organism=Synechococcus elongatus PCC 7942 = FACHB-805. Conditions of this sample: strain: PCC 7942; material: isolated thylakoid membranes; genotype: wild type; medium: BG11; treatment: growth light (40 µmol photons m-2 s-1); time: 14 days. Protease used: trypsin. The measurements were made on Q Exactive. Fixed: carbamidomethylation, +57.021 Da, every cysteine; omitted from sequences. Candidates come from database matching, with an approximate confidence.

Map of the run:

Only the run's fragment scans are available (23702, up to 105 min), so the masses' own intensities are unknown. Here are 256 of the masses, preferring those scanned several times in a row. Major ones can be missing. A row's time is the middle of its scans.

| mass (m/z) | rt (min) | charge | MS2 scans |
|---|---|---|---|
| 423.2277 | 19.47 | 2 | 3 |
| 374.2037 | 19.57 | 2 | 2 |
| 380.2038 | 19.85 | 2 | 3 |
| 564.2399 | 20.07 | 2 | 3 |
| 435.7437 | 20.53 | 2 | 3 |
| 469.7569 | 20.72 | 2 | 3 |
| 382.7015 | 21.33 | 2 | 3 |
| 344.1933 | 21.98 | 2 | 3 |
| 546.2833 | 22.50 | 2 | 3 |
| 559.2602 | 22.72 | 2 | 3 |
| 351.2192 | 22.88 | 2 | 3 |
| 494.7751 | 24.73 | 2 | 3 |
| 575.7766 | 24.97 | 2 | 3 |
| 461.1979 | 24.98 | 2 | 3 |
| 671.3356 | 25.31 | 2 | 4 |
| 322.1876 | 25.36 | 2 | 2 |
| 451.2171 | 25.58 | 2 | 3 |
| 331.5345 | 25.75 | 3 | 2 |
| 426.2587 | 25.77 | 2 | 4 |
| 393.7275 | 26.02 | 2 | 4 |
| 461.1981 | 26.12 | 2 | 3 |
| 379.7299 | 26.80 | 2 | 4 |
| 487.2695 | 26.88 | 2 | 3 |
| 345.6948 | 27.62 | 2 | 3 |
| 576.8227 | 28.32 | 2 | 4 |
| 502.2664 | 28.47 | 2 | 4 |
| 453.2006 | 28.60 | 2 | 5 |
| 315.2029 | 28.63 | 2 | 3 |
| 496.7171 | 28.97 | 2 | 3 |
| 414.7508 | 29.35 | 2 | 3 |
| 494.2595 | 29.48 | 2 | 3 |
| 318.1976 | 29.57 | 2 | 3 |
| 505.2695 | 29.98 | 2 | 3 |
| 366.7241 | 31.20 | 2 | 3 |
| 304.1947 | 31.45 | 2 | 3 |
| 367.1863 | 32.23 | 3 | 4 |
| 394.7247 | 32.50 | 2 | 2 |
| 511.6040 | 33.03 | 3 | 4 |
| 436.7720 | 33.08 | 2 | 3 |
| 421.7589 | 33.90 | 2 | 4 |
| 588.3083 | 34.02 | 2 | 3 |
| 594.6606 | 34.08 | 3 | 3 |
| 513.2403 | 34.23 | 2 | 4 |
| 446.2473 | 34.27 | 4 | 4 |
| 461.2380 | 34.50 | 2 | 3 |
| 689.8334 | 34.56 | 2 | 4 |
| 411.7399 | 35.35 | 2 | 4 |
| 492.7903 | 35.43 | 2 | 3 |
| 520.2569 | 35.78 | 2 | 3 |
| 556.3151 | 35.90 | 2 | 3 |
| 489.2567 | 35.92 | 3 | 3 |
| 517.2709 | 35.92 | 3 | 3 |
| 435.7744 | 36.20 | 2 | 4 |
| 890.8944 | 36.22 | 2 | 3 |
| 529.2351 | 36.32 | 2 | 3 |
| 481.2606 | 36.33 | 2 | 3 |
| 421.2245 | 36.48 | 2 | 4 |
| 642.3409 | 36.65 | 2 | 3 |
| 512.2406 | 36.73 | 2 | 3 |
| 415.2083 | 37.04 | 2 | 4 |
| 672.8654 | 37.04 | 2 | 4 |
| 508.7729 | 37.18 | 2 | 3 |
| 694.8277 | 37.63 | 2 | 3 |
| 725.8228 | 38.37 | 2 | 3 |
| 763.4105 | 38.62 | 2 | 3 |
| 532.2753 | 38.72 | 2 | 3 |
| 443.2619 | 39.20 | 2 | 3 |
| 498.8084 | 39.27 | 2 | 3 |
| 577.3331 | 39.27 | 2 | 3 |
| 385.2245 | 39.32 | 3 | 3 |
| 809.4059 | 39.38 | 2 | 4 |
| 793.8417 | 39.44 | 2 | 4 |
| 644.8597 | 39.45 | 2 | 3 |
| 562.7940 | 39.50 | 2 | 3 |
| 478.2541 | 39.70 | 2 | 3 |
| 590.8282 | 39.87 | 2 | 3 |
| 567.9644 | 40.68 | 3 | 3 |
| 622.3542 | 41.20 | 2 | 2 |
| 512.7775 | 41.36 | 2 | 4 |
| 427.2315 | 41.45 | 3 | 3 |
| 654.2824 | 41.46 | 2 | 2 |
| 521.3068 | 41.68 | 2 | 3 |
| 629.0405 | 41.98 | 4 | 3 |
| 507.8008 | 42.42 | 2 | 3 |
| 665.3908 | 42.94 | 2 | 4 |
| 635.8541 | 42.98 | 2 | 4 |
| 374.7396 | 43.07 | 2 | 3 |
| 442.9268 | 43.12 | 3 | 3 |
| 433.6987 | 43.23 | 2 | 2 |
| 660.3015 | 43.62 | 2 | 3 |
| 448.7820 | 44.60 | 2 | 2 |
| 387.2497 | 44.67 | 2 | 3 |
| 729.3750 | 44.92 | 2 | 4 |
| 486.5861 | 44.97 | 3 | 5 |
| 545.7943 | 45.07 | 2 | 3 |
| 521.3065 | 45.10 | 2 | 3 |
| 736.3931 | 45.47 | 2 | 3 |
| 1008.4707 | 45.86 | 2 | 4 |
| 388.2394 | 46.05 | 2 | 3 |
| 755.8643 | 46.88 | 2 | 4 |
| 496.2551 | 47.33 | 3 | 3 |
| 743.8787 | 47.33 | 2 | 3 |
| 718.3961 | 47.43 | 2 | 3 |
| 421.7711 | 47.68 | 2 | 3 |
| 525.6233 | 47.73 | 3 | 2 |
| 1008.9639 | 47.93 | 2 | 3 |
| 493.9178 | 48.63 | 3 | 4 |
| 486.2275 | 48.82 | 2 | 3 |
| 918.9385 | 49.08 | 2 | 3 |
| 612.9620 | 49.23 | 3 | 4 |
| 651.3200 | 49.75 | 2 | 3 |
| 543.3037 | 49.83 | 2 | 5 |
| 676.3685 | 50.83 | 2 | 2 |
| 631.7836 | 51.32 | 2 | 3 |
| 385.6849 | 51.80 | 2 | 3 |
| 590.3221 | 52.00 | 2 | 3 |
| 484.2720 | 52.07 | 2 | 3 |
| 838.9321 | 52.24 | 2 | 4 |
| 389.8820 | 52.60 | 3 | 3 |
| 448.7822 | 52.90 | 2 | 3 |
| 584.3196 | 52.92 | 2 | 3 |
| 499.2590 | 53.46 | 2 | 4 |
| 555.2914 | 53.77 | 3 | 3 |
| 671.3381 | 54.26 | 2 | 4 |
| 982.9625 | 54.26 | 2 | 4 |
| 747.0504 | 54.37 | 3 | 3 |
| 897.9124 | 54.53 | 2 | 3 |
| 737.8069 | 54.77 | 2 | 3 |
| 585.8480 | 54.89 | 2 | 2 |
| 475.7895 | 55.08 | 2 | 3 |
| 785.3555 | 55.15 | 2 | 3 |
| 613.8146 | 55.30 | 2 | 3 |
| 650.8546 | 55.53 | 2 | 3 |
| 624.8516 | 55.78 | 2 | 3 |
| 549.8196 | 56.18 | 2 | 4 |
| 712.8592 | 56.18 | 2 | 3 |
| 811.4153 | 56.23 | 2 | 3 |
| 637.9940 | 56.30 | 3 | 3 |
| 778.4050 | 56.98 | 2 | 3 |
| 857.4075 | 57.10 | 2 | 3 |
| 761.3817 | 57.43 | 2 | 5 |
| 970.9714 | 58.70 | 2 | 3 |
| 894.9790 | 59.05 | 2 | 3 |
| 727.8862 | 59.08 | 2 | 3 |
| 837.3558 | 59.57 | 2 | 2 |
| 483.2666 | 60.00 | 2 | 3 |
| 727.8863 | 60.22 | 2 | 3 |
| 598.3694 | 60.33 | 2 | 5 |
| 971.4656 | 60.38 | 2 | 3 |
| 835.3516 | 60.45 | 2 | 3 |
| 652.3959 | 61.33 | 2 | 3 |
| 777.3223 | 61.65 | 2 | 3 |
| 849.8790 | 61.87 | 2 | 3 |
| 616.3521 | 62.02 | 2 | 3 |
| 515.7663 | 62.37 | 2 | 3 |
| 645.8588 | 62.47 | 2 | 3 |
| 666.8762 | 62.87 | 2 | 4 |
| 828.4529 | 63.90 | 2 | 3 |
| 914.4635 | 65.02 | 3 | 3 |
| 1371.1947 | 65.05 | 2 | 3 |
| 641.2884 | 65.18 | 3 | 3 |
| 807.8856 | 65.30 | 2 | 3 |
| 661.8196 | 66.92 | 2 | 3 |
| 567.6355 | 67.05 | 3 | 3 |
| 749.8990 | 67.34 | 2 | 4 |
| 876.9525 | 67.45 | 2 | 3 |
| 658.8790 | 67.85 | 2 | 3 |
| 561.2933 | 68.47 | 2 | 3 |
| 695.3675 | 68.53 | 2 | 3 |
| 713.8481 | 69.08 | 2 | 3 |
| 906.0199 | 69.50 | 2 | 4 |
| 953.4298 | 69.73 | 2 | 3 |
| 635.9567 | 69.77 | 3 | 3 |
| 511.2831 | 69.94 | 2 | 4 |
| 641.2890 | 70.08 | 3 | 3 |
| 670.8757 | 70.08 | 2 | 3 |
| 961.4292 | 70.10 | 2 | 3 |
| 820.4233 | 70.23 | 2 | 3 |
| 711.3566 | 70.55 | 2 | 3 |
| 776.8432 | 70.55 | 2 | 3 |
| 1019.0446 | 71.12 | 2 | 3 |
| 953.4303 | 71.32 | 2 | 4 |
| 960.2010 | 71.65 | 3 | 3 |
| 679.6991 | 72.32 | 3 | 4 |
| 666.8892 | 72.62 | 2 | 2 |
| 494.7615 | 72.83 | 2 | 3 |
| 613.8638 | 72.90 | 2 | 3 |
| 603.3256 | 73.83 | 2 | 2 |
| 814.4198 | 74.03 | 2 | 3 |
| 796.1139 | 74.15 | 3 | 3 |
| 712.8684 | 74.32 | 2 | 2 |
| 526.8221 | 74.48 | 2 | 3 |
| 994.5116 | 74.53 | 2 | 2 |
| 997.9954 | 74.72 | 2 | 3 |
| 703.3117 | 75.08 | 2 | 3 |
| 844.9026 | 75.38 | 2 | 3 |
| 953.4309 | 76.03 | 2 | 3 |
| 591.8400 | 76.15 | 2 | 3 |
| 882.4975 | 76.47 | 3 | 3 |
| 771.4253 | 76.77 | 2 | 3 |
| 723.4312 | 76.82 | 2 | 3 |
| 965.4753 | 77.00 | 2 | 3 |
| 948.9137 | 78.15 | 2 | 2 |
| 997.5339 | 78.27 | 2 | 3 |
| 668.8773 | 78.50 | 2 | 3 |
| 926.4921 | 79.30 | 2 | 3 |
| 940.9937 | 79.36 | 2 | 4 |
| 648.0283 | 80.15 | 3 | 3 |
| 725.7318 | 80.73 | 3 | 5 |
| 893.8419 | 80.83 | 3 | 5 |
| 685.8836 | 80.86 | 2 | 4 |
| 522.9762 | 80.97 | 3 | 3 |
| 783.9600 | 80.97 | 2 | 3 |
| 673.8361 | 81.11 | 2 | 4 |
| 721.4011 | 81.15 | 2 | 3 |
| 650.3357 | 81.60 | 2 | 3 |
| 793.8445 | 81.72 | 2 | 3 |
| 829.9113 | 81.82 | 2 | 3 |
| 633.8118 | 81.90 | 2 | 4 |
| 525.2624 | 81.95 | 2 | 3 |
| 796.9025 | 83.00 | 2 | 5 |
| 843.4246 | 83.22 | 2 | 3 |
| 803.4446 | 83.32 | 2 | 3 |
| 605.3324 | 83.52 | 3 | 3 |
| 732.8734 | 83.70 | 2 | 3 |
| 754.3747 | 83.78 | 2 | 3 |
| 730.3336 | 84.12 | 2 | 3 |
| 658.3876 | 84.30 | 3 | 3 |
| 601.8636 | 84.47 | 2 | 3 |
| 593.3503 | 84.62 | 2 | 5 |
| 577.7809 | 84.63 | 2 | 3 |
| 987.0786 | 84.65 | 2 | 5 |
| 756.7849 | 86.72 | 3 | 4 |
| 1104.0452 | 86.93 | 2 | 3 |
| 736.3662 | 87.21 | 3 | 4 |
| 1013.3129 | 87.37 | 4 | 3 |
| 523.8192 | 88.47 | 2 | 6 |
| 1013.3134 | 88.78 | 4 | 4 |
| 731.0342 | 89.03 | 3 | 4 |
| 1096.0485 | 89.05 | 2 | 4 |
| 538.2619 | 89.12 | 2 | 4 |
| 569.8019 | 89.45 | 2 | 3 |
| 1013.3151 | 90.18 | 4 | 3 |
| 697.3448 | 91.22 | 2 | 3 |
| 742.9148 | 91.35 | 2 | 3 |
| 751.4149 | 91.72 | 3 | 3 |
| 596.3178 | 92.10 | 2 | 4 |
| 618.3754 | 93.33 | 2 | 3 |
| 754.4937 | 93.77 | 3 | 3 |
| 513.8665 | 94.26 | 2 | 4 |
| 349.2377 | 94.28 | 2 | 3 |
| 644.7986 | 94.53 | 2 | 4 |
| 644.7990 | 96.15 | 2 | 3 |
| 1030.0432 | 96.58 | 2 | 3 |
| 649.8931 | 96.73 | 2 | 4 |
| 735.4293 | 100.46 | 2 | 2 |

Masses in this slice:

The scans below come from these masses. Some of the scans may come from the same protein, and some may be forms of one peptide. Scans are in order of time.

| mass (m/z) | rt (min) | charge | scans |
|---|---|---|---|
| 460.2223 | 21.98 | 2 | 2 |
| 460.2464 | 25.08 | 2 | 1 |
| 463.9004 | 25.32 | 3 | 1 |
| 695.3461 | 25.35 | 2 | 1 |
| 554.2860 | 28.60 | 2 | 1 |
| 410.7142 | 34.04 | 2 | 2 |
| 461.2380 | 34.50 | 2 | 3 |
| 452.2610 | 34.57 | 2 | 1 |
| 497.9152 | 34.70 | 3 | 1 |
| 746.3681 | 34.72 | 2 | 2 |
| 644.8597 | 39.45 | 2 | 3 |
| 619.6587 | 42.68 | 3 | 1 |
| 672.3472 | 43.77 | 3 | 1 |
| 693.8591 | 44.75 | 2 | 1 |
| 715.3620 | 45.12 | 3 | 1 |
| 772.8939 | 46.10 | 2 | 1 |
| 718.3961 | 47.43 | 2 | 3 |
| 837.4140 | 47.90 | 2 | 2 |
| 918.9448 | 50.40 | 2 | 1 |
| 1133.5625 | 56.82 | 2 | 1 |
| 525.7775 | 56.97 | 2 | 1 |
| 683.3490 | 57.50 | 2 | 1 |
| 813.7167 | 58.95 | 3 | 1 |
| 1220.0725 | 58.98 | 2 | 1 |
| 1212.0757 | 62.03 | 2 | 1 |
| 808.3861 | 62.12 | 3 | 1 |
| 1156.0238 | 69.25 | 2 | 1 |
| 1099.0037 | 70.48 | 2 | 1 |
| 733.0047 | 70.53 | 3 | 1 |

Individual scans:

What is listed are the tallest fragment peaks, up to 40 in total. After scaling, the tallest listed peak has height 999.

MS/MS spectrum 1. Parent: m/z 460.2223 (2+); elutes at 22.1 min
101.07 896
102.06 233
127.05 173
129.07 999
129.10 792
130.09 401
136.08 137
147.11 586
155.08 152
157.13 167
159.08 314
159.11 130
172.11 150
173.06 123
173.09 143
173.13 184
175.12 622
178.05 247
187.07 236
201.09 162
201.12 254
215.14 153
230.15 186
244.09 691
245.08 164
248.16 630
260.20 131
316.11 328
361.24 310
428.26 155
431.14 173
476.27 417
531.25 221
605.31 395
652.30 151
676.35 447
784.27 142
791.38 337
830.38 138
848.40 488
Fragment ions:
mz,ion
147.11,y1
248.16,y2
361.24,y3
476.27,y4
605.31,y5
676.35,y6
791.38,y7
848.40,y8
129.07,b2
244.09,b3
129.10,y1-H2O
130.09,y1-NH3
230.15,y2-H2O
830.38,y8-H2O
101.07,a2
159.08,int DA-CO
173.06,int GD
173.09,int AE-CO
187.07,int DA
201.09,int AE
215.14,int LT
245.08,int ED
316.11,int DAE
431.14,int DAED
102.06,imm. E
Top candidate: AGDAEDLTK, probability 99%
Protein: Photosystem II extrinsic protein O (psbO, P11472)

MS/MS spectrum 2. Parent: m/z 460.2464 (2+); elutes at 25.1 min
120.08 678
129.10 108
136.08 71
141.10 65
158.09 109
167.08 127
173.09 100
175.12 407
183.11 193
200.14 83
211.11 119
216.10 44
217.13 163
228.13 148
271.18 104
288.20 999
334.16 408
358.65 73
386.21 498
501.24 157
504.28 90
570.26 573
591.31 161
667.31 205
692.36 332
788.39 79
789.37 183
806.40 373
Fragment ions:
mz,ion
175.12,y1
288.20,y2
504.28,y4
591.31,y5
692.36,y6
806.40,y7
228.13,b2
158.09,y1-NH3
271.18,y2-NH3
788.39,y7-H2O
789.37,y7-NH3
211.11,b2-NH3
200.14,a2
216.10,int NT
Top candidate: INTSTDLR, probability 99%
Protein: Photosystem II extrinsic protein O (psbO, P11472)

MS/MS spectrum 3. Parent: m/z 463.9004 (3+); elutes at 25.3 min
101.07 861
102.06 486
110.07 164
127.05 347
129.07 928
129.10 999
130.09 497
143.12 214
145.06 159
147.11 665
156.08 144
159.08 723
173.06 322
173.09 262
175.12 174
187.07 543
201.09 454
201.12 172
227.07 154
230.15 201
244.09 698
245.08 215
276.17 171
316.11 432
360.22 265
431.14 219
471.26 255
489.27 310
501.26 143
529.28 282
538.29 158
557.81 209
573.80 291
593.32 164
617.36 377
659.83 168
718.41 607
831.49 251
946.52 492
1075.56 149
Against scan 1, this peptide measures about 470.25 Da heavier. Recurring here: scan 1's b2, b3 and y1. Moved by the same mass: scan 1's y2 to 718.41 (y6 here), y3 to 831.49 (y7 here), y4 to 946.52 (y8 here), y5 to 1075.56 (y9 here).
Fragment ions:
mz,ion
147.11,y1
360.22,y3
489.27,y4
617.36,y5
718.41,y6
831.49,y7
946.52,y8
1075.56,y9
538.29,y9++
573.80,y10++
659.83,y12++
129.07,b2
244.09,b3
129.10,y1-H2O
130.09,y1-NH3
471.26,y4-H2O
529.28,y9-H2O++
101.07,a2
145.06,int GD-CO
159.08,int DA-CO
173.06,int GD
173.09,int AE-CO
187.07,int DA
201.09,int AE
227.07,int ED-H2O
230.15,int TK
245.08,int ED
316.11,int DAE
431.14,int DAED
102.06,imm. E
Top candidate: AGDAEDLTKENVK, probability 99%
Protein: Photosystem II extrinsic protein O (psbO, P11472)

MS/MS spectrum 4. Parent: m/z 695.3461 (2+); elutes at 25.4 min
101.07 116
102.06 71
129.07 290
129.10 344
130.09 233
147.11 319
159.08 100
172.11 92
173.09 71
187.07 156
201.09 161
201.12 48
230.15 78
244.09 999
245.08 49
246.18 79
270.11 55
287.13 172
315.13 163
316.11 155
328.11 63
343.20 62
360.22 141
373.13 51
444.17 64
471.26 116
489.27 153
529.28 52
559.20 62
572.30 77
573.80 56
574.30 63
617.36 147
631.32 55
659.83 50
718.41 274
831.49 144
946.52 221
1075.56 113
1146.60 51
Same neutral mass as scan 3, in a different charge state and at about the same time. The peaks in common include scan 3's y4, y5, y6, y7, y8, y9, y10++ and y12++.
Fragment ions:
mz,ion
147.11,y1
246.18,y2
360.22,y3
489.27,y4
617.36,y5
718.41,y6
831.49,y7
946.52,y8
1075.56,y9
1146.60,y10
573.80,y10++
631.32,y11++
659.83,y12++
129.07,b2
244.09,b3
315.13,b4
444.17,b5
559.20,b6
129.10,y1-H2O
130.09,y1-NH3
343.20,y3-NH3
471.26,y4-H2O
529.28,y9-H2O++
101.07,a2
287.13,a4
159.08,int DA-CO
173.09,int AE-CO
187.07,int DA
201.09,int AE
230.15,int TK
245.08,int ED
316.11,int DAE
373.13,int GDAE
102.06,imm. E
574.30,y10++ iso1
Top candidate: AGDAEDLTKENVK, probability 99%
Protein: Photosystem II extrinsic protein O (psbO, P11472)

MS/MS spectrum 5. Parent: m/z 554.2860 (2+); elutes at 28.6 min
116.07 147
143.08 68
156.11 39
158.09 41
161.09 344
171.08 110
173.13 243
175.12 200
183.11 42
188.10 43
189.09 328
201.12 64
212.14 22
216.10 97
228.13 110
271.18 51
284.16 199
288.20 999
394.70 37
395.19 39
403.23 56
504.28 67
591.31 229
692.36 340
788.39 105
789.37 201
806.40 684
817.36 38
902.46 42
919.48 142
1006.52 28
Relative to scan 2, this peptide measures about 188.08 Da heavier. The peaks in common include that scan's y1, y2, y4, y5, y6 and y7.
Fragment ions:
mz,ion
175.12,y1
288.20,y2
403.23,y3
504.28,y4
591.31,y5
692.36,y6
806.40,y7
919.48,y8
1006.52,y9
189.09,b2
158.09,y1-NH3
271.18,y2-NH3
788.39,y7-H2O
789.37,y7-NH3
394.70,y7-H2O++
395.19,y7-NH3++
902.46,y8-NH3
171.08,b2-H2O
284.16,b3-H2O
161.09,a2
173.13,int SI-CO
183.11,int SI-H2O
188.10,int NT-CO
201.12,int SI
216.10,int NT
228.13,int IN
Top candidate: TSINTSTDLR, probability 99%
Protein: Photosystem II extrinsic protein O (psbO, P11472)

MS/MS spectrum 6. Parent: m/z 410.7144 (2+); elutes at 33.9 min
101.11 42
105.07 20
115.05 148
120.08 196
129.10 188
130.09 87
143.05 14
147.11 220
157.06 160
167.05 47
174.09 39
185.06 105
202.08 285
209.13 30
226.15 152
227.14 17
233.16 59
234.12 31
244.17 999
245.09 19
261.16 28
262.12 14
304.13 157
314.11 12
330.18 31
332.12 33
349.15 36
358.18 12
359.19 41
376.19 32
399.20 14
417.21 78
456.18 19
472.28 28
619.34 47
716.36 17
Fragment ions:
mz,ion
147.11,y1
244.17,y2
359.19,y3
472.28,y4
619.34,y5
202.08,b2
349.15,b3
129.10,y1-H2O
130.09,y1-NH3
226.15,y2-H2O
227.14,y2-NH3
716.36,y6-NH3
185.06,b2-NH3
332.12,b3-NH3
174.09,a2
233.16,int FL-CO
234.12,int NF-CO
261.16,int FL
262.12,int NF
376.19,int FLD
101.11,imm. K
120.08,imm. F
Top candidate: SNFLDPK, probability 99%
Protein: Photosystem II extrinsic protein O (psbO, P11472)

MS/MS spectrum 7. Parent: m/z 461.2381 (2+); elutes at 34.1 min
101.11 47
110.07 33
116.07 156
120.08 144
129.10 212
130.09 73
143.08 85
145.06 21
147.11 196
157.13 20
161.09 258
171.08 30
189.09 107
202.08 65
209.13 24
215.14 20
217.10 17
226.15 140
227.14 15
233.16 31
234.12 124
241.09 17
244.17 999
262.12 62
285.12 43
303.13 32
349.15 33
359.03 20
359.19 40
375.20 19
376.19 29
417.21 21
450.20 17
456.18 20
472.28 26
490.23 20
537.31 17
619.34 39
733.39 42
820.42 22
Compared with scan 6, the neutral mass is about 101.05 Da heavier. Recurring here: scan 6's y1, y2, y3, y4 and y5. Moved by the same mass: that scan's b2 to 303.13 (b3 here), b3 to 450.20 (b4 here).
Fragment ions:
mz,ion
147.11,y1
244.17,y2
359.19,y3
472.28,y4
619.34,y5
733.39,y6
820.42,y7
189.09,b2
303.13,b3
450.20,b4
129.10,y1-H2O
130.09,y1-NH3
226.15,y2-H2O
227.14,y2-NH3
171.08,b2-H2O
285.12,b3-H2O
161.09,a2
202.08,int SN
234.12,int NF-CO
262.12,int NF
349.15,int SNF
375.20,int NFL
376.19,int FLD
490.23,int NFLD
101.11,imm. K
120.08,imm. F
Top candidate: TSNFLDPK, probability 99%
Protein: Photosystem II extrinsic protein O (psbO, P11472)

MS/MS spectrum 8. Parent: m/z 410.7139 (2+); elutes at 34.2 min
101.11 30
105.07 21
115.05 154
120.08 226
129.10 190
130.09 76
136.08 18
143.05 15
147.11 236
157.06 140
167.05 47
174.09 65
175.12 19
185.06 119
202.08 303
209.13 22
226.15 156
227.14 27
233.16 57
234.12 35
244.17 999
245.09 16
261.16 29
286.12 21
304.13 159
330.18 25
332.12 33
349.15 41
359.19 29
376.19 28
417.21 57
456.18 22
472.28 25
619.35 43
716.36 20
The same precursor as scan 6 and at about the same time. Shared peaks include scan 6's b2, b3, y1, y2, y3, y4 and y5.
Fragment ions:
mz,ion
147.11,y1
244.17,y2
359.19,y3
472.28,y4
619.35,y5
202.08,b2
349.15,b3
129.10,y1-H2O
130.09,y1-NH3
226.15,y2-H2O
227.14,y2-NH3
716.36,y6-NH3
185.06,b2-NH3
332.12,b3-NH3
174.09,a2
233.16,int FL-CO
261.16,int FL
376.19,int FLD
101.11,imm. K
120.08,imm. F
Top candidate: SNFLDPK, probability 99%
Protein: Photosystem II extrinsic protein O (psbO, P11472)

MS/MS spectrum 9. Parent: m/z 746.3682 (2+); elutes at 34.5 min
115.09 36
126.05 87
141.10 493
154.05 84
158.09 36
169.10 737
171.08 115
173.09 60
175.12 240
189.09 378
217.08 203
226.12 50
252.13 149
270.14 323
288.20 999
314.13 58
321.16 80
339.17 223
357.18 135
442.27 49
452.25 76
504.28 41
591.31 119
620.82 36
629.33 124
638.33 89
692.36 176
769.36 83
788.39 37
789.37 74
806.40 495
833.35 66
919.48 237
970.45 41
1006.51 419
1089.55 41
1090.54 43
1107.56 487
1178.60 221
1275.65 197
Relative to scan 5, this peptide measures about 384.16 Da heavier. Shared peaks include that scan's y1, y2, y4, y5, y6, y7, y8 and y9.
Fragment ions:
mz,ion
175.12,y1
288.20,y2
504.28,y4
591.31,y5
692.36,y6
806.40,y7
919.48,y8
1006.51,y9
1107.56,y10
1178.60,y11
1275.65,y12
638.33,y12++
217.08,b2
314.13,b3
158.09,y1-NH3
788.39,y7-H2O
789.37,y7-NH3
1089.55,y10-H2O
1090.54,y10-NH3
629.33,y12-H2O++
970.45,b10-H2O
189.09,a2
141.10,int PA-CO
169.10,int PA
173.09,int AT
252.13,int PAT-H2O
270.14,int PAT
357.18,int PATS
Top candidate: SEPATSINTSTDLR, probability 99%
Protein: Photosystem II extrinsic protein O (psbO, P11472)

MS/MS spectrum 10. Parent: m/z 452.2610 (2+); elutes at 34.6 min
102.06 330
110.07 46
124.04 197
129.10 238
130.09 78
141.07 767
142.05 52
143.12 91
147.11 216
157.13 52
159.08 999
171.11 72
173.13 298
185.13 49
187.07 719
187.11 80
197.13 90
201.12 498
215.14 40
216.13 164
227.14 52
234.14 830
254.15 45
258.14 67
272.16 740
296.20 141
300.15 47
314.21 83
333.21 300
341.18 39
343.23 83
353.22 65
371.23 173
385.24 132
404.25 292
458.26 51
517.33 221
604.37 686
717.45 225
Fragment ions:
mz,ion
147.11,y1
234.14,y2
333.21,y3
404.25,y4
517.33,y5
604.37,y6
717.45,y7
187.07,b2
300.15,b3
129.10,y1-H2O
130.09,y1-NH3
216.13,y2-H2O
159.08,a2
272.16,a3
143.12,int AV-CO
157.13,int LA-CO
171.11,int AV
173.13,int IS-CO
185.13,int LA
187.11,int VS
201.12,int IS
258.14,int AVS
296.20,int ISL-H2O
314.21,int ISL
371.23,int SLAV
385.24,int ISLA
102.06,imm. E
Top candidate: GEISLAVSK, probability 99%
Protein: Photosystem II extrinsic protein O (psbO, P11472)

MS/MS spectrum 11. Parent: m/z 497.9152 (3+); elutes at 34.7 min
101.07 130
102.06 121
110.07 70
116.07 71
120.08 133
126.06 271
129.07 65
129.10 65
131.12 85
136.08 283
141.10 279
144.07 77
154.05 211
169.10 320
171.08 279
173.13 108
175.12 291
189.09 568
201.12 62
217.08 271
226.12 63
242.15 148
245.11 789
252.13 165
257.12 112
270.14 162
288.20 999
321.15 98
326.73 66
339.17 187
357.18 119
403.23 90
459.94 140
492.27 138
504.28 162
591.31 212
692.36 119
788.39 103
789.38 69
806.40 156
The same neutral mass as scan 9, in a different charge state and at about the same time. Shared peaks include that scan's b2, y1, y2, y4, y5, y6 and y7.
Fragment ions:
mz,ion
175.12,y1
288.20,y2
403.23,y3
504.28,y4
591.31,y5
692.36,y6
806.40,y7
217.08,b2
788.39,y7-H2O
789.38,y7-NH3
189.09,a2
252.13,int PAT-H2O
270.14,int PAT
357.18,int PATS
102.06,imm. E
Top candidate: SEPATSINTSTDLR, probability 99%
Protein: Photosystem II extrinsic protein O (psbO, P11472)

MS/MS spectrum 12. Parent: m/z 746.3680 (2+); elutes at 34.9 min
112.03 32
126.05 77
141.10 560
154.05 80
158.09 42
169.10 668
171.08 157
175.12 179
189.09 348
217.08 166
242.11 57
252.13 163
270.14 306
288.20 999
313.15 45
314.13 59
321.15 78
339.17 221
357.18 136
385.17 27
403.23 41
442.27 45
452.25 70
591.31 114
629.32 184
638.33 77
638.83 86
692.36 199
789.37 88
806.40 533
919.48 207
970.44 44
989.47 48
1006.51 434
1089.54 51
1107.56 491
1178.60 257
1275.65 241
Same precursor as scan 9 and at about the same time. Recurring here: scan 9's y6, y7, y8, y9, y10, y11, y12 and y12++.
Fragment ions:
mz,ion
175.12,y1
288.20,y2
403.23,y3
591.31,y5
692.36,y6
806.40,y7
919.48,y8
1006.51,y9
1107.56,y10
1178.60,y11
1275.65,y12
638.33,y12++
217.08,b2
314.13,b3
385.17,b4
158.09,y1-NH3
789.37,y7-NH3
1089.54,y10-H2O
629.32,y12-H2O++
970.44,b10-H2O
189.09,a2
357.18,a4
141.10,int PA-CO
169.10,int PA
252.13,int PAT-H2O
270.14,int PAT
638.83,y12++ iso1
Top candidate: SEPATSINTSTDLR, probability 99%
Protein: Photosystem II extrinsic protein O (psbO, P11472)

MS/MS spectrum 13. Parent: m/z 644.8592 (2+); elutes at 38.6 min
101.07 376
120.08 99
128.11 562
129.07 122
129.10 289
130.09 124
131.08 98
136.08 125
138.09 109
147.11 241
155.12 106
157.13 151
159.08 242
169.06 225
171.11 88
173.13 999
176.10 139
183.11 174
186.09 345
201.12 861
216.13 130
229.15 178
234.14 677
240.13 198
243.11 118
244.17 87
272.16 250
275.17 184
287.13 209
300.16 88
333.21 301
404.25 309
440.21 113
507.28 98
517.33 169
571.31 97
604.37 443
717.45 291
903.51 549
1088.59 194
Against scan 10, the neutral mass is about 385.20 Da heavier. Shared peaks include scan 10's y1, y2, y3, y4, y5, y6 and y7.
Fragment ions:
mz,ion
147.11,y1
234.14,y2
333.21,y3
404.25,y4
517.33,y5
604.37,y6
717.45,y7
903.51,y9
1088.59,y11
201.12,b2
129.10,y1-H2O
130.09,y1-NH3
216.13,y2-H2O
507.28,y10-H2O++
183.11,b2-H2O
240.13,b3-H2O
173.13,a2
131.08,int TG-CO
159.08,int TG
171.11,int AV
186.09,int GQ
243.11,int GQG
272.16,int SLA
287.13,int TGQ
300.16,int GEI
101.07,imm. Q
Top candidate: VTGQGEISLAVSK, probability 99%
Protein: Photosystem II extrinsic protein O (psbO, P11472)

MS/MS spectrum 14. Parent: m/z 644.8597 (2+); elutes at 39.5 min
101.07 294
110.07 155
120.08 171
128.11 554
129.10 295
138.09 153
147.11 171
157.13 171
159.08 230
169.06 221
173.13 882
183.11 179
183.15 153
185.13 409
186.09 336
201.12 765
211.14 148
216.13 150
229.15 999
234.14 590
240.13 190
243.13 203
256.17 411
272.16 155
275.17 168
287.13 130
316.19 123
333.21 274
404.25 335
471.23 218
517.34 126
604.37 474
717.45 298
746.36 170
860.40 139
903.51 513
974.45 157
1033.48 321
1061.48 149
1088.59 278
Same precursor as scan 13. Shared peaks include scan 13's y2, y3, y4, y5, y6, y7, y9 and y11.
Fragment ions:
mz,ion
147.11,y1
234.14,y2
333.21,y3
404.25,y4
517.34,y5
604.37,y6
717.45,y7
903.51,y9
1088.59,y11
201.12,b2
129.10,y1-H2O
216.13,y2-H2O
316.19,y3-NH3
183.11,b2-H2O
240.13,b3-H2O
173.13,a2
157.13,int LA-CO
159.08,int TG
185.13,int LA
186.09,int GQ
243.13,int EI
272.16,int SLA
287.13,int TGQ
101.07,imm. Q
Top candidate: VTGQGEISLAVSK, probability 99%
Protein: Photosystem II extrinsic protein O (psbO, P11472)

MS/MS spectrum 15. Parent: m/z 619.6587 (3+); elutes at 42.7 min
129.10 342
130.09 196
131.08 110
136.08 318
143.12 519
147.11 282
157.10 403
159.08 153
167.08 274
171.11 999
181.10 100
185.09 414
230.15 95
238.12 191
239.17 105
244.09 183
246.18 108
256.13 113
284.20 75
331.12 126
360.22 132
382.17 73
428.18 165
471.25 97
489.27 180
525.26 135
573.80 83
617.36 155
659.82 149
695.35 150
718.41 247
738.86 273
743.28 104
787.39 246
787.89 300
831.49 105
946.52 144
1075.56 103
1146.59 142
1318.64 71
Against scan 3, this peptide measures about 467.27 Da heavier. The peaks in common include that scan's y4, y5, y6, y7, y8, y9, y10++ and y12++.
Fragment ions:
mz,ion
147.11,y1
246.18,y2
360.22,y3
489.27,y4
617.36,y5
718.41,y6
831.49,y7
946.52,y8
1075.56,y9
1146.59,y10
573.80,y10++
1318.64,y12
659.82,y12++
695.35,y13++
738.86,y14++
787.39,y15++
525.26,y15+++
171.11,b2
284.20,b3
129.10,y1-H2O
130.09,y1-NH3
471.25,y4-H2O
143.12,a2
131.08,int SA-CO
157.10,int PS-CO
159.08,int SA
167.08,int PS-H2O
185.09,int PS
230.15,int TK
238.12,int PSA-H2O
244.09,int EN
256.13,int PSA
331.12,int SAGD
428.18,int PSAGD
787.89,y15++ iso1
Top candidate: VAIPSAGDAEDLTKENVK, probability 99%
Protein: Photosystem II extrinsic protein O (psbO, P11472)

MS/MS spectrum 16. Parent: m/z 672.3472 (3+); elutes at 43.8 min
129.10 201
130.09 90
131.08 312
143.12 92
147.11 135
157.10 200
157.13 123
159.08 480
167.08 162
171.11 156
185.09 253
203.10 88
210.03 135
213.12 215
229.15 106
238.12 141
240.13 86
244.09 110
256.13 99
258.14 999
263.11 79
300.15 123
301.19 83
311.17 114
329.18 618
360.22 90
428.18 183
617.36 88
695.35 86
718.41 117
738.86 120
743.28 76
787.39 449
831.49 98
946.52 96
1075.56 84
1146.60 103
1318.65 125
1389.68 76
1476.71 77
Compared with scan 15, the neutral mass is about 158.07 Da heavier. Recurring here: scan 15's y7, y8, y9, y10, y12, y13++, y14++ and y15++. Shifted by that mass: that scan's b2 to 329.18 (b4 here).
Fragment ions:
mz,ion
147.11,y1
360.22,y3
617.36,y5
718.41,y6
831.49,y7
946.52,y8
1075.56,y9
1146.60,y10
1318.65,y12
1389.68,y13
695.35,y13++
1476.71,y14
738.86,y14++
787.39,y15++
159.08,b2
258.14,b3
329.18,b4
129.10,y1-H2O
130.09,y1-NH3
229.15,y2-NH3
240.13,b3-H2O
311.17,b4-H2O
131.08,a2
301.19,a4
143.12,int AV-CO
157.10,int PS-CO
167.08,int PS-H2O
171.11,int AV
185.09,int PS
238.12,int PSA-H2O
244.09,int EN
256.13,int PSA
428.18,int PSAGD
Top candidate: SAVAIPSAGDAEDLTKENVK, probability 99%
Protein: Photosystem II extrinsic protein O (psbO, P11472)

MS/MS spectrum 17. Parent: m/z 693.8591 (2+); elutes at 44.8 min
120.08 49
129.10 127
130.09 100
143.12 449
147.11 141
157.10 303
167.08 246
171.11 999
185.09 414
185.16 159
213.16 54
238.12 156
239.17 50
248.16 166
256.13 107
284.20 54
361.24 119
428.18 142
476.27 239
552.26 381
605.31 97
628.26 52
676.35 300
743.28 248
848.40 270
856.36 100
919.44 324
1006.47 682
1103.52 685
Against scan 1, this peptide measures about 467.27 Da heavier. The peaks in common include scan 1's y1, y2, y3, y4, y5, y6 and y8.
Fragment ions:
mz,ion
147.11,y1
248.16,y2
361.24,y3
476.27,y4
605.31,y5
676.35,y6
848.40,y8
919.44,y9
1006.47,y10
1103.52,y11
552.26,y11++
171.11,b2
284.20,b3
129.10,y1-H2O
130.09,y1-NH3
143.12,a2
157.10,int PS-CO
167.08,int PS-H2O
185.09,int PS
238.12,int PSA-H2O
256.13,int PSA
428.18,int PSAGD
Top candidate: VAIPSAGDAEDLTK, probability 99%
Protein: Photosystem II extrinsic protein O (psbO, P11472)

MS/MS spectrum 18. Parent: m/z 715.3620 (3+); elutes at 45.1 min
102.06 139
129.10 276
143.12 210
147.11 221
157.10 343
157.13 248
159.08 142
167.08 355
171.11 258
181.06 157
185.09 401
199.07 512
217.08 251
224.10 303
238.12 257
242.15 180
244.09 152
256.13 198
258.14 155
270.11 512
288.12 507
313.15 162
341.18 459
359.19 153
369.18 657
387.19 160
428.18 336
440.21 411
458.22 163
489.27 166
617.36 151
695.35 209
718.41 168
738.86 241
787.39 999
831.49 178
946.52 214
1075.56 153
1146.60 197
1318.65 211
Against scan 16, this peptide measures about 129.04 Da heavier. Recurring here: that scan's y7, y8, y9, y10, y12, y13++, y14++ and y15++. Shifted by that mass: scan 16's b2 to 288.12 (b3 here), b3 to 387.19 (b4 here), b4 to 458.22 (b5 here), y3 to 489.27 (y4 here).
Fragment ions:
mz,ion
147.11,y1
489.27,y4
617.36,y5
718.41,y6
831.49,y7
946.52,y8
1075.56,y9
1146.60,y10
1318.65,y12
695.35,y13++
738.86,y14++
787.39,y15++
217.08,b2
288.12,b3
387.19,b4
458.22,b5
129.10,y1-H2O
199.07,b2-H2O
270.11,b3-H2O
369.18,b4-H2O
440.21,b5-H2O
102.06,a1
359.19,a4
143.12,int AV-CO
157.10,int PS-CO
159.08,int SA
167.08,int PS-H2O
171.11,int AV
185.09,int PS
238.12,int PSA-H2O
242.15,int AVA
244.09,int EN
256.13,int PSA
258.14,int KE
313.15,int PSAG
428.18,int PSAGD
Top candidate: ESAVAIPSAGDAEDLTKENVK, probability 99%
Protein: Photosystem II extrinsic protein O (psbO, P11472)

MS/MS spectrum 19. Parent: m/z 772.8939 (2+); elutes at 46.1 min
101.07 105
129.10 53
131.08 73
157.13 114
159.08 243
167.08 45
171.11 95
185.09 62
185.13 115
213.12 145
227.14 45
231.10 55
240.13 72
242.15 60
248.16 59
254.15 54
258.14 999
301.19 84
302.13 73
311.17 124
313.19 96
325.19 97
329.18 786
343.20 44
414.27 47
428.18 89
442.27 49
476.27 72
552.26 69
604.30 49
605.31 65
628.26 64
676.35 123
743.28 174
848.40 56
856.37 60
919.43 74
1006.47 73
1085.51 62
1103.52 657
Relative to scan 17, the neutral mass is about 158.07 Da heavier. Recurring here: that scan's y4, y5, y6, y8, y9, y10, y11 and y11++. Moved by the same mass: that scan's b2 to 329.18 (b4 here), b3 to 442.27 (b5 here).
Fragment ions:
mz,ion
248.16,y2
476.27,y4
605.31,y5
676.35,y6
848.40,y8
919.43,y9
1006.47,y10
1103.52,y11
552.26,y11++
159.08,b2
258.14,b3
329.18,b4
442.27,b5
129.10,y1-H2O
1085.51,y11-H2O
240.13,b3-H2O
311.17,b4-H2O
131.08,a2
301.19,a4
414.27,a5
157.13,int AI-CO
167.08,int PS-H2O
171.11,int AV
185.09,int PS
185.13,int AI
242.15,int AVA
428.18,int PSAGD
Top candidate: SAVAIPSAGDAEDLTK, probability 99%
Protein: Photosystem II extrinsic protein O (psbO, P11472)

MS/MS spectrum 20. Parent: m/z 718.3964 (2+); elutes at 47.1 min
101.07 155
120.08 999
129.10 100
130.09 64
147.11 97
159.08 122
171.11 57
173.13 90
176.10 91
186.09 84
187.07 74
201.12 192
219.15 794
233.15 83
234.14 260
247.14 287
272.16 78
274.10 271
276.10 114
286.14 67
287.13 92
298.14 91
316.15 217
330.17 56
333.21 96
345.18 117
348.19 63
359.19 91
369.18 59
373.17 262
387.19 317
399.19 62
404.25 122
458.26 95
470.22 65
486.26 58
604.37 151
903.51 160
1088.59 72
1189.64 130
Relative to scan 14, this peptide measures about 147.07 Da heavier. The peaks in common include scan 14's y1, y2, y3, y4, y6, y9 and y11. Shifted by that mass: scan 14's b2 to 348.19 (b3 here).
Fragment ions:
mz,ion
147.11,y1
234.14,y2
333.21,y3
404.25,y4
604.37,y6
903.51,y9
1088.59,y11
1189.64,y12
247.14,b2
348.19,b3
129.10,y1-H2O
130.09,y1-NH3
219.15,a2
159.08,int TG
171.11,int AV
173.13,int VT-CO
186.09,int GQ
187.07,int GE
201.12,int VT
272.16,int SLA
287.13,int TGQ
330.17,int EIS
387.19,int GEIS
101.07,imm. Q
120.08,imm. F
Top candidate: FVTGQGEISLAVSK, probability 99%
Protein: Photosystem II extrinsic protein O (psbO, P11472)

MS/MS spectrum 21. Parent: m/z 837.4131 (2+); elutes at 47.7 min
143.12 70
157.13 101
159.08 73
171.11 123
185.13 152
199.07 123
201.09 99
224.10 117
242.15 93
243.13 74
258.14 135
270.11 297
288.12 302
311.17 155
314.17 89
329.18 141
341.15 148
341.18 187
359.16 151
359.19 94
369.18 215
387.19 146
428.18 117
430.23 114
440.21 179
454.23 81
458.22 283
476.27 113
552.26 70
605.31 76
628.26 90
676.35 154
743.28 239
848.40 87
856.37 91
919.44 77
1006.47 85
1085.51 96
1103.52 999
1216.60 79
Compared with scan 19, this peptide measures about 129.04 Da heavier. Shared peaks include scan 19's y4, y5, y6, y8, y9, y10, y11 and y11++. Moved by the same mass: scan 19's b2 to 288.12 (b3 here), b3 to 387.19 (b4 here), b4 to 458.22 (b5 here).
Fragment ions:
mz,ion
476.27,y4
605.31,y5
676.35,y6
848.40,y8
919.44,y9
1006.47,y10
1103.52,y11
552.26,y11++
1216.60,y12
288.12,b3
387.19,b4
458.22,b5
1085.51,y11-H2O
199.07,b2-H2O
270.11,b3-H2O
369.18,b4-H2O
440.21,b5-H2O
359.19,a4
430.23,a5
143.12,int AV-CO
157.13,int AI-CO
159.08,int SA
171.11,int AV
185.13,int AI
201.09,int AE
242.15,int AVA
258.14,int SAV
329.18,int SAVA
428.18,int PSAGD
Top candidate: ESAVAIPSAGDAEDLTK, probability 99%
Protein: Photosystem II extrinsic protein O (psbO, P11472)

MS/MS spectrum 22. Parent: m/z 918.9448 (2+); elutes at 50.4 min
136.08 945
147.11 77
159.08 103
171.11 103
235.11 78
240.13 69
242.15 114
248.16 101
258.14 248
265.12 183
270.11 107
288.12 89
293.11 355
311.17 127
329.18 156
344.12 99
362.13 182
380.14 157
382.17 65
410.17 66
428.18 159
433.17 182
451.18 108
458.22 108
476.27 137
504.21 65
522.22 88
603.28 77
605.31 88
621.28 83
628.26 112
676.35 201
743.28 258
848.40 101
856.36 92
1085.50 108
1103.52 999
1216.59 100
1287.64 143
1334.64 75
Compared with scan 21, the neutral mass is about 163.06 Da heavier. The peaks in common include scan 21's y4, y5, y6, y8, y11 and y12. Moved by the same mass: scan 21's b3 to 451.18 (b4 here), b5 to 621.28 (b6 here).
Fragment ions:
mz,ion
147.11,y1
248.16,y2
476.27,y4
605.31,y5
676.35,y6
848.40,y8
1103.52,y11
1216.59,y12
1287.64,y13
293.11,b2
380.14,b3
451.18,b4
621.28,b6
1085.50,y11-H2O
362.13,b3-H2O
433.17,b4-H2O
603.28,b6-H2O
265.12,a2
159.08,int SA
171.11,int AV
240.13,int SAV-H2O
242.15,int AVA
258.14,int SAV
270.11,int ESA-H2O
288.12,int ESA
329.18,int SAVA
428.18,int PSAGD
136.08,imm. Y
Top candidate: YESAVAIPSAGDAEDLTK, probability 99%
Protein: Photosystem II extrinsic protein O (psbO, P11472)

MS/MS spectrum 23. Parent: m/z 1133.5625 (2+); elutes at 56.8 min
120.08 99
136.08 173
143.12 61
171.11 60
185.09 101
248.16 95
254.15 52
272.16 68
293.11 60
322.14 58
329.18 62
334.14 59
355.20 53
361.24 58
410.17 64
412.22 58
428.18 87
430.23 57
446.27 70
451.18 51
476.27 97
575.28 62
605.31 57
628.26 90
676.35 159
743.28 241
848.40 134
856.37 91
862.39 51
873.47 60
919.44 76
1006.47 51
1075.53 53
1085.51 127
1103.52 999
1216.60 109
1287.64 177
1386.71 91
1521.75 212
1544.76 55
Against scan 22, the neutral mass is about 429.24 Da heavier. Recurring here: scan 22's y2, y4, y5, y6, y8, y11, y12 and y13.
Fragment ions:
mz,ion
248.16,y2
361.24,y3
476.27,y4
605.31,y5
676.35,y6
848.40,y8
919.44,y9
1006.47,y10
1103.52,y11
1216.60,y12
1287.64,y13
1386.71,y14
1544.76,y16
171.11,b2
272.16,b3
430.23,b5
1085.51,y11-H2O
254.15,b3-H2O
355.20,b4-H2O
412.22,b5-H2O
575.28,b6-H2O
862.39,b9-H2O
143.12,a2
185.09,int PS
293.11,int YE
322.14,int TGY
329.18,int SAVA
428.18,int PSAGD
451.18,int TGYE
136.08,imm. Y
Top candidate: GLTTGYESAVAIPSAGDAEDLTK, probability 99%
Protein: Photosystem II extrinsic protein O (psbO, P11472)

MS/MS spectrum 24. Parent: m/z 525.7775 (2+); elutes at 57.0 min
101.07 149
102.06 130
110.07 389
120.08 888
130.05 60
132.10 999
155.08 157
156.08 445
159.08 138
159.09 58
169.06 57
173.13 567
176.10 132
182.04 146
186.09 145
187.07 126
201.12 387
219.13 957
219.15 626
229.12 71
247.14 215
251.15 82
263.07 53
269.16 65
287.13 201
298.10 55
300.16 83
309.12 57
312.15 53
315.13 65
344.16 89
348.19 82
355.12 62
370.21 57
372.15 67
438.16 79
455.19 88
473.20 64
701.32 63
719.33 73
Compared with scan 20, the neutral mass is about 385.24 Da lighter. Shared peaks include scan 20's b2 and b3. Shifted by that mass: that scan's y6 to 219.13 (y2 here).
Fragment ions:
mz,ion
132.10,y1
219.13,y2
247.14,b2
348.19,b3
719.33,b7
201.12,y2-H2O
701.32,b7-H2O
219.15,a2
159.08,int TG
169.06,int GE-H2O
186.09,int GQ
187.07,int GE
287.13,int TGQ
300.16,int GEI
315.13,int QGE
344.16,int TGQG
372.15,int GQGE
101.07,imm. Q
102.06,imm. E
120.08,imm. F
Top candidate: FVTGQGEISL, probability 99%
Protein: Photosystem II extrinsic protein O (psbO, P11472)

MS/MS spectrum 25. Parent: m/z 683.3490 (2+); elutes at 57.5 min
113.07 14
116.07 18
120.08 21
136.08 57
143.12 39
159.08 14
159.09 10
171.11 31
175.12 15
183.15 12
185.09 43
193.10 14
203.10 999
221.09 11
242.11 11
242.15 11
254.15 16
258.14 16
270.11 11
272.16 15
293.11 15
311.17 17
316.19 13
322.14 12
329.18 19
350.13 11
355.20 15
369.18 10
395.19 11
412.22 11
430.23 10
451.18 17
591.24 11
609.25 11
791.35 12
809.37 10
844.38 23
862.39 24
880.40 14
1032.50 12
Relative to scan 23, the neutral mass is about 900.43 Da lighter. Recurring here: that scan's b2, b3 and b5.
Fragment ions:
mz,ion
203.10,y2
316.19,y3
171.11,b2
272.16,b3
430.23,b5
809.37,b8
880.40,b9
185.09,y2-H2O
254.15,b3-H2O
355.20,b4-H2O
412.22,b5-H2O
791.35,b8-H2O
862.39,b9-H2O
1032.50,b11-H2O
143.12,a2
159.08,int TG
193.10,int GY-CO
221.09,int GY
242.15,int AVA
258.14,int SAV
293.11,int YE
322.14,int TGY
329.18,int SAVA
350.13,int GYE
451.18,int TGYE
136.08,imm. Y
Top candidate: GLTTGYESAVAIPS, probability 99%
Protein: Photosystem II extrinsic protein O (psbO, P11472)

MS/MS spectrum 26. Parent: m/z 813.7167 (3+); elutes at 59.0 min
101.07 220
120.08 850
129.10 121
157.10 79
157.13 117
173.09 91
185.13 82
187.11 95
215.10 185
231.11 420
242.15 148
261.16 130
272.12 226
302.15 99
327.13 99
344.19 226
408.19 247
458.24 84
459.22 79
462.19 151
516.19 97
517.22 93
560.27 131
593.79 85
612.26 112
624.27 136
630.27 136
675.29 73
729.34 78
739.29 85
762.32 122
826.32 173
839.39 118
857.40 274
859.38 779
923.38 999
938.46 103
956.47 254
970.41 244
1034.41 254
Fragment ions:
mz,ion
261.16,y3
408.19,y4
624.27,y6
739.29,y7
826.32,y8
923.38,y9
462.19,y9++
215.10,b2
272.12,b3
630.27,b7
729.34,b8
857.40,b10
956.47,b11
129.10,y1-H2O
344.19,y4-CH4SO
459.22,y5-CH4SO
560.27,y6-CH4SO
675.29,y7-CH4SO
762.32,y8-CH4SO
859.38,y9-CH4SO
1034.41,y10-NH3
517.22,y10-H2O++
612.26,b7-H2O
839.39,b10-H2O
938.46,b11-H2O
187.11,a2
157.10,int GV
157.13,int AI-CO
173.09,int AT
185.13,int AI
242.15,int IQ
516.19,int PSDTD
101.07,imm. Q
120.08,imm. F
Top candidate: VDGATGEVAGVFTAIQPSDTDM(ox)GGK, probability 99%
Protein: Photosystem II extrinsic protein O (psbO, P11472)

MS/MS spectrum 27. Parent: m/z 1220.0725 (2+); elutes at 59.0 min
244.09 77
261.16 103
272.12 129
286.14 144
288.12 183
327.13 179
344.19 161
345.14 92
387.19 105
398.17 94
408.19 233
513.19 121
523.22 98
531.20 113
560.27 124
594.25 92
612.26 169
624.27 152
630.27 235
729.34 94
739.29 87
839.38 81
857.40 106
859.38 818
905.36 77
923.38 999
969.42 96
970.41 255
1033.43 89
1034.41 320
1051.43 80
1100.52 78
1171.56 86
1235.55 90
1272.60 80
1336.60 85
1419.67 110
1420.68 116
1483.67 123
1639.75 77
Same neutral mass as scan 26, in a different charge state and at about the same time. Recurring here: scan 26's b7, b8, b10, y3, y4, y6, y7 and y9.
Fragment ions:
mz,ion
261.16,y3
408.19,y4
523.22,y5
624.27,y6
739.29,y7
923.38,y9
1051.43,y10
1235.55,y12
1336.60,y13
1483.67,y14
1639.75,y16
272.12,b3
630.27,b7
729.34,b8
857.40,b10
344.19,y4-CH4SO
560.27,y6-CH4SO
859.38,y9-CH4SO
905.36,y9-H2O
1033.43,y10-H2O
1034.41,y10-NH3
1100.52,y11-CH4SO
1171.56,y12-CH4SO
1272.60,y13-CH4SO
1419.67,y14-CH4SO
612.26,b7-H2O
839.38,b10-H2O
244.09,int DGA
286.14,int GEV
288.12,int TGE
345.14,int DGAT
387.19,int TGEV
1420.68,y14-CH4SO iso1
Top candidate: VDGATGEVAGVFTAIQPSDTDM(ox)GGK, probability 99%
Protein: Photosystem II extrinsic protein O (psbO, P11472)

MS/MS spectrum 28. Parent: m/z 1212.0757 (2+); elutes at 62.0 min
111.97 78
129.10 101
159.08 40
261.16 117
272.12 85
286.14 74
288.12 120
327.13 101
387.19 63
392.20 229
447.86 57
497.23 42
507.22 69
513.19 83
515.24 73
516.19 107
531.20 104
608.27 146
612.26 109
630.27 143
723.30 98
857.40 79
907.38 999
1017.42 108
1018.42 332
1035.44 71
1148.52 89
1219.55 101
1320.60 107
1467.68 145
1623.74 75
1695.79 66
Relative to scan 26, this peptide measures about 15.99 Da lighter. Recurring here: that scan's b3, b7, b10 and y3. Shifted by that mass: that scan's y4 to 392.20, y6 to 608.27, y7 to 723.30, y9 to 907.38.
Fragment ions:
mz,ion
261.16,y3
392.20,y4
507.22,y5
608.27,y6
723.30,y7
907.38,y9
1035.44,y10
1148.52,y11
1219.55,y12
1320.60,y13
1467.68,y14
272.12,b3
630.27,b7
857.40,b10
129.10,y1-H2O
1017.42,y10-H2O
1018.42,y10-NH3
612.26,b7-H2O
159.08,int TG
286.14,int GEV
288.12,int TGE
387.19,int TGEV
516.19,int PSDTD
Top candidate: VDGATGEVAGVFTAIQPSDTDMGGK, probability 99%
Protein: Photosystem II extrinsic protein O (psbO, P11472)

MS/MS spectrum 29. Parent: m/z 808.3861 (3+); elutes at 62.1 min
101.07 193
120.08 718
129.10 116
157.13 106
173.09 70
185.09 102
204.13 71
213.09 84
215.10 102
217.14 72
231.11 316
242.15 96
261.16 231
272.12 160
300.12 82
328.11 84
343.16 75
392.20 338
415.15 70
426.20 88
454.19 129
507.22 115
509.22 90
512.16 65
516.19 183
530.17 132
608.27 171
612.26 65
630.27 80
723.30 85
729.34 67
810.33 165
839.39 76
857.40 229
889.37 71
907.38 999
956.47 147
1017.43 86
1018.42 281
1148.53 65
Same neutral mass as scan 28, in a different charge state and at about the same time. Recurring here: that scan's b10, y3, y4, y5, y6, y7, y9 and y11.
Fragment ions:
mz,ion
204.13,y2
261.16,y3
392.20,y4
507.22,y5
608.27,y6
723.30,y7
810.33,y8
907.38,y9
454.19,y9++
1148.53,y11
215.10,b2
272.12,b3
343.16,b4
630.27,b7
729.34,b8
857.40,b10
956.47,b11
129.10,y1-H2O
889.37,y9-H2O
1017.43,y10-H2O
1018.42,y10-NH3
509.22,y10-H2O++
426.20,b5-H2O
612.26,b7-H2O
839.39,b10-H2O
173.09,int AT
185.09,int PS
242.15,int IQ
300.12,int PSD
516.19,int PSDTD
101.07,imm. Q
120.08,imm. F
Top candidate: VDGATGEVAGVFTAIQPSDTDMGGK, probability 99%
Protein: Photosystem II extrinsic protein O (psbO, P11472)

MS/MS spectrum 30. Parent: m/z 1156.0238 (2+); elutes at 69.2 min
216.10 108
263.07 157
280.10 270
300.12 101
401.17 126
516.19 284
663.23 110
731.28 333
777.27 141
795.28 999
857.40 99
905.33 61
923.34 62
Compared with scan 26, the neutral mass is about 128.10 Da lighter. Shared peaks include that scan's b10. Shifted by that mass: that scan's y4 to 280.10 (y3 here), y9 to 795.28 (y8 here).
Fragment ions:
mz,ion
280.10,y3
795.28,y8
923.34,y9
857.40,b10
216.10,y3-CH4SO
731.28,y8-CH4SO
777.27,y8-H2O
905.33,y9-H2O
263.07,int DM(ox)
300.12,int PSD
401.17,int PSDT
516.19,int PSDTD
663.23,int PSDTDM(ox)
Top candidate: VDGATGEVAGVFTAIQPSDTDM(ox)GG, probability 60%; or none of these, probability 40%
Protein: Photosystem II extrinsic protein O (psbO, P11472), if the peptide is right

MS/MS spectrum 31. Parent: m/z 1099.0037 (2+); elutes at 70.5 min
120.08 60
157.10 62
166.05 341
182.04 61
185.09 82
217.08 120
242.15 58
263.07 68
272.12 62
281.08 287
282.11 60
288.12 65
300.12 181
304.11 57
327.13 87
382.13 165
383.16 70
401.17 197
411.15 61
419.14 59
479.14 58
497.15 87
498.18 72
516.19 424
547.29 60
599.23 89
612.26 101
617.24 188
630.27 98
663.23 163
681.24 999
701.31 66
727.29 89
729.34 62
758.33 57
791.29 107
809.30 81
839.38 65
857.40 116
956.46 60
Relative to scan 26, the neutral mass is about 242.14 Da lighter. Shared peaks include that scan's b3, b7, b8, b10 and b11. Shifted by that mass: scan 26's y4 to 166.05 (y1 here), y6 to 382.13 (y3 here), y7 to 497.15 (y4 here), y9 to 681.24 (y6 here).
Fragment ions:
mz,ion
166.05,y1
281.08,y2
382.13,y3
497.15,y4
681.24,y6
809.30,y7
272.12,b3
630.27,b7
729.34,b8
857.40,b10
956.46,b11
217.08,y2-CH4SO
263.07,y2-H2O
479.14,y4-H2O
617.24,y6-CH4SO
663.23,y6-H2O
791.29,y7-H2O
612.26,b7-H2O
839.38,b10-H2O
157.10,int GV
185.09,int PS
242.15,int IQ
282.11,int PSD-H2O
288.12,int TGE
300.12,int PSD
304.11,int SDT
401.17,int PSDT
419.14,int SDTD
516.19,int PSDTD
120.08,imm. F
Top candidate: VDGATGEVAGVFTAIQPSDTDM(ox), probability 99%
Protein: Photosystem II extrinsic protein O (psbO, P11472)

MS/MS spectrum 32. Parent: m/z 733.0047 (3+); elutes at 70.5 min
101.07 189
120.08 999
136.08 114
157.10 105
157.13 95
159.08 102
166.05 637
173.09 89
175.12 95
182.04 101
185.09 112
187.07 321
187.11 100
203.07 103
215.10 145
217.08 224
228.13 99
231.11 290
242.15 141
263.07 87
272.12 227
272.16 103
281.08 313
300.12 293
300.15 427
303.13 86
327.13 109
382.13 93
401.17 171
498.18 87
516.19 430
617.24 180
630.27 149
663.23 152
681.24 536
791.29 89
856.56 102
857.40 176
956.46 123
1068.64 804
Same neutral mass as scan 31, in a different charge state and at about the same time. The peaks in common include that scan's b3, b7, b10, b11, y1, y2, y3 and y6.
Fragment ions:
mz,ion
166.05,y1
281.08,y2
382.13,y3
681.24,y6
215.10,b2
272.12,b3
630.27,b7
857.40,b10
956.46,b11
217.08,y2-CH4SO
263.07,y2-H2O
617.24,y6-CH4SO
663.23,y6-H2O
791.29,y7-H2O
187.11,a2
157.10,int GV
159.08,int TG
173.09,int AT
185.09,int PS
187.07,int GE
203.07,int SD
228.13,int VAG
242.15,int IQ
300.12,int PSD
300.15,int EVA
401.17,int PSDT
516.19,int PSDTD
101.07,imm. Q
120.08,imm. F
Top candidate: VDGATGEVAGVFTAIQPSDTDM(ox), probability 90%
Protein: Photosystem II extrinsic protein O (psbO, P11472)

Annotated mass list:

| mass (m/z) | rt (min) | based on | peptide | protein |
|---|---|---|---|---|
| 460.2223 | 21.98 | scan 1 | AGDAEDLTK | psbO |
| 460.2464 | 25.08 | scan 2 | INTSTDLR | psbO |
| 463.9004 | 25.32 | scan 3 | AGDAEDLTKENVK | psbO |
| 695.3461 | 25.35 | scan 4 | AGDAEDLTKENVK | psbO |
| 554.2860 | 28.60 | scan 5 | TSINTSTDLR | psbO |
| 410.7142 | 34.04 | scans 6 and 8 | SNFLDPK | psbO |
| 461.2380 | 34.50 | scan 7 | TSNFLDPK | psbO |
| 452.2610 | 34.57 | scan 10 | GEISLAVSK | psbO |
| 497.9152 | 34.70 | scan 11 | SEPATSINTSTDLR | psbO |
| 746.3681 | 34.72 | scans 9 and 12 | SEPATSINTSTDLR | psbO |
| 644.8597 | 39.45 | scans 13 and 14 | VTGQGEISLAVSK | psbO |
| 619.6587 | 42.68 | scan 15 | VAIPSAGDAEDLTKENVK | psbO |
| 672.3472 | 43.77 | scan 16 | SAVAIPSAGDAEDLTKENVK | psbO |
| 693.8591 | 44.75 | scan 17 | VAIPSAGDAEDLTK | psbO |
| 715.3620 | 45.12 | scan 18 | ESAVAIPSAGDAEDLTKENVK | psbO |
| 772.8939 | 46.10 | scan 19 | SAVAIPSAGDAEDLTK | psbO |
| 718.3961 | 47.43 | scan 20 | FVTGQGEISLAVSK | psbO |
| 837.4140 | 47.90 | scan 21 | ESAVAIPSAGDAEDLTK | psbO |
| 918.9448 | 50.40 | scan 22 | YESAVAIPSAGDAEDLTK | psbO |
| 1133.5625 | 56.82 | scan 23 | GLTTGYESAVAIPSAGDAEDLTK | psbO |
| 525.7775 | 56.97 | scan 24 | FVTGQGEISL | psbO |
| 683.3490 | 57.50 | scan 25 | GLTTGYESAVAIPS | psbO |
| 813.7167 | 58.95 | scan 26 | VDGATGEVAGVFTAIQPSDTDM(ox)GGK | psbO |
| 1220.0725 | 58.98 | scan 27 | VDGATGEVAGVFTAIQPSDTDM(ox)GGK | psbO |
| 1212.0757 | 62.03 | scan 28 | VDGATGEVAGVFTAIQPSDTDMGGK | psbO |
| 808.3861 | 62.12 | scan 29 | VDGATGEVAGVFTAIQPSDTDMGGK | psbO |
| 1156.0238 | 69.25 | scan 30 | VDGATGEVAGVFTAIQPSDTDM(ox)GG (uncertain) | psbO, if the peptide is right |
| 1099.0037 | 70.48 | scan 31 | VDGATGEVAGVFTAIQPSDTDM(ox) | psbO |
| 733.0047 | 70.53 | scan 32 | VDGATGEVAGVFTAIQPSDTDM(ox) | psbO |

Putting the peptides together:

- Scans 1, 2, 3, 4, 5, 6, 7, 8, 9, 10, 11, 12, 13, 14, 15, 16, 17, 18, 19, 20, 21, 22, 23, 24, 25, 26, 27, 28, 29, 31 and 32: 22 peptides of Photosystem II extrinsic protein O (psbO, P11472). These scans cover residues 158-171, 181-188, 191-217 and 219-257 of its 277 residues. Scan 30 may belong here too.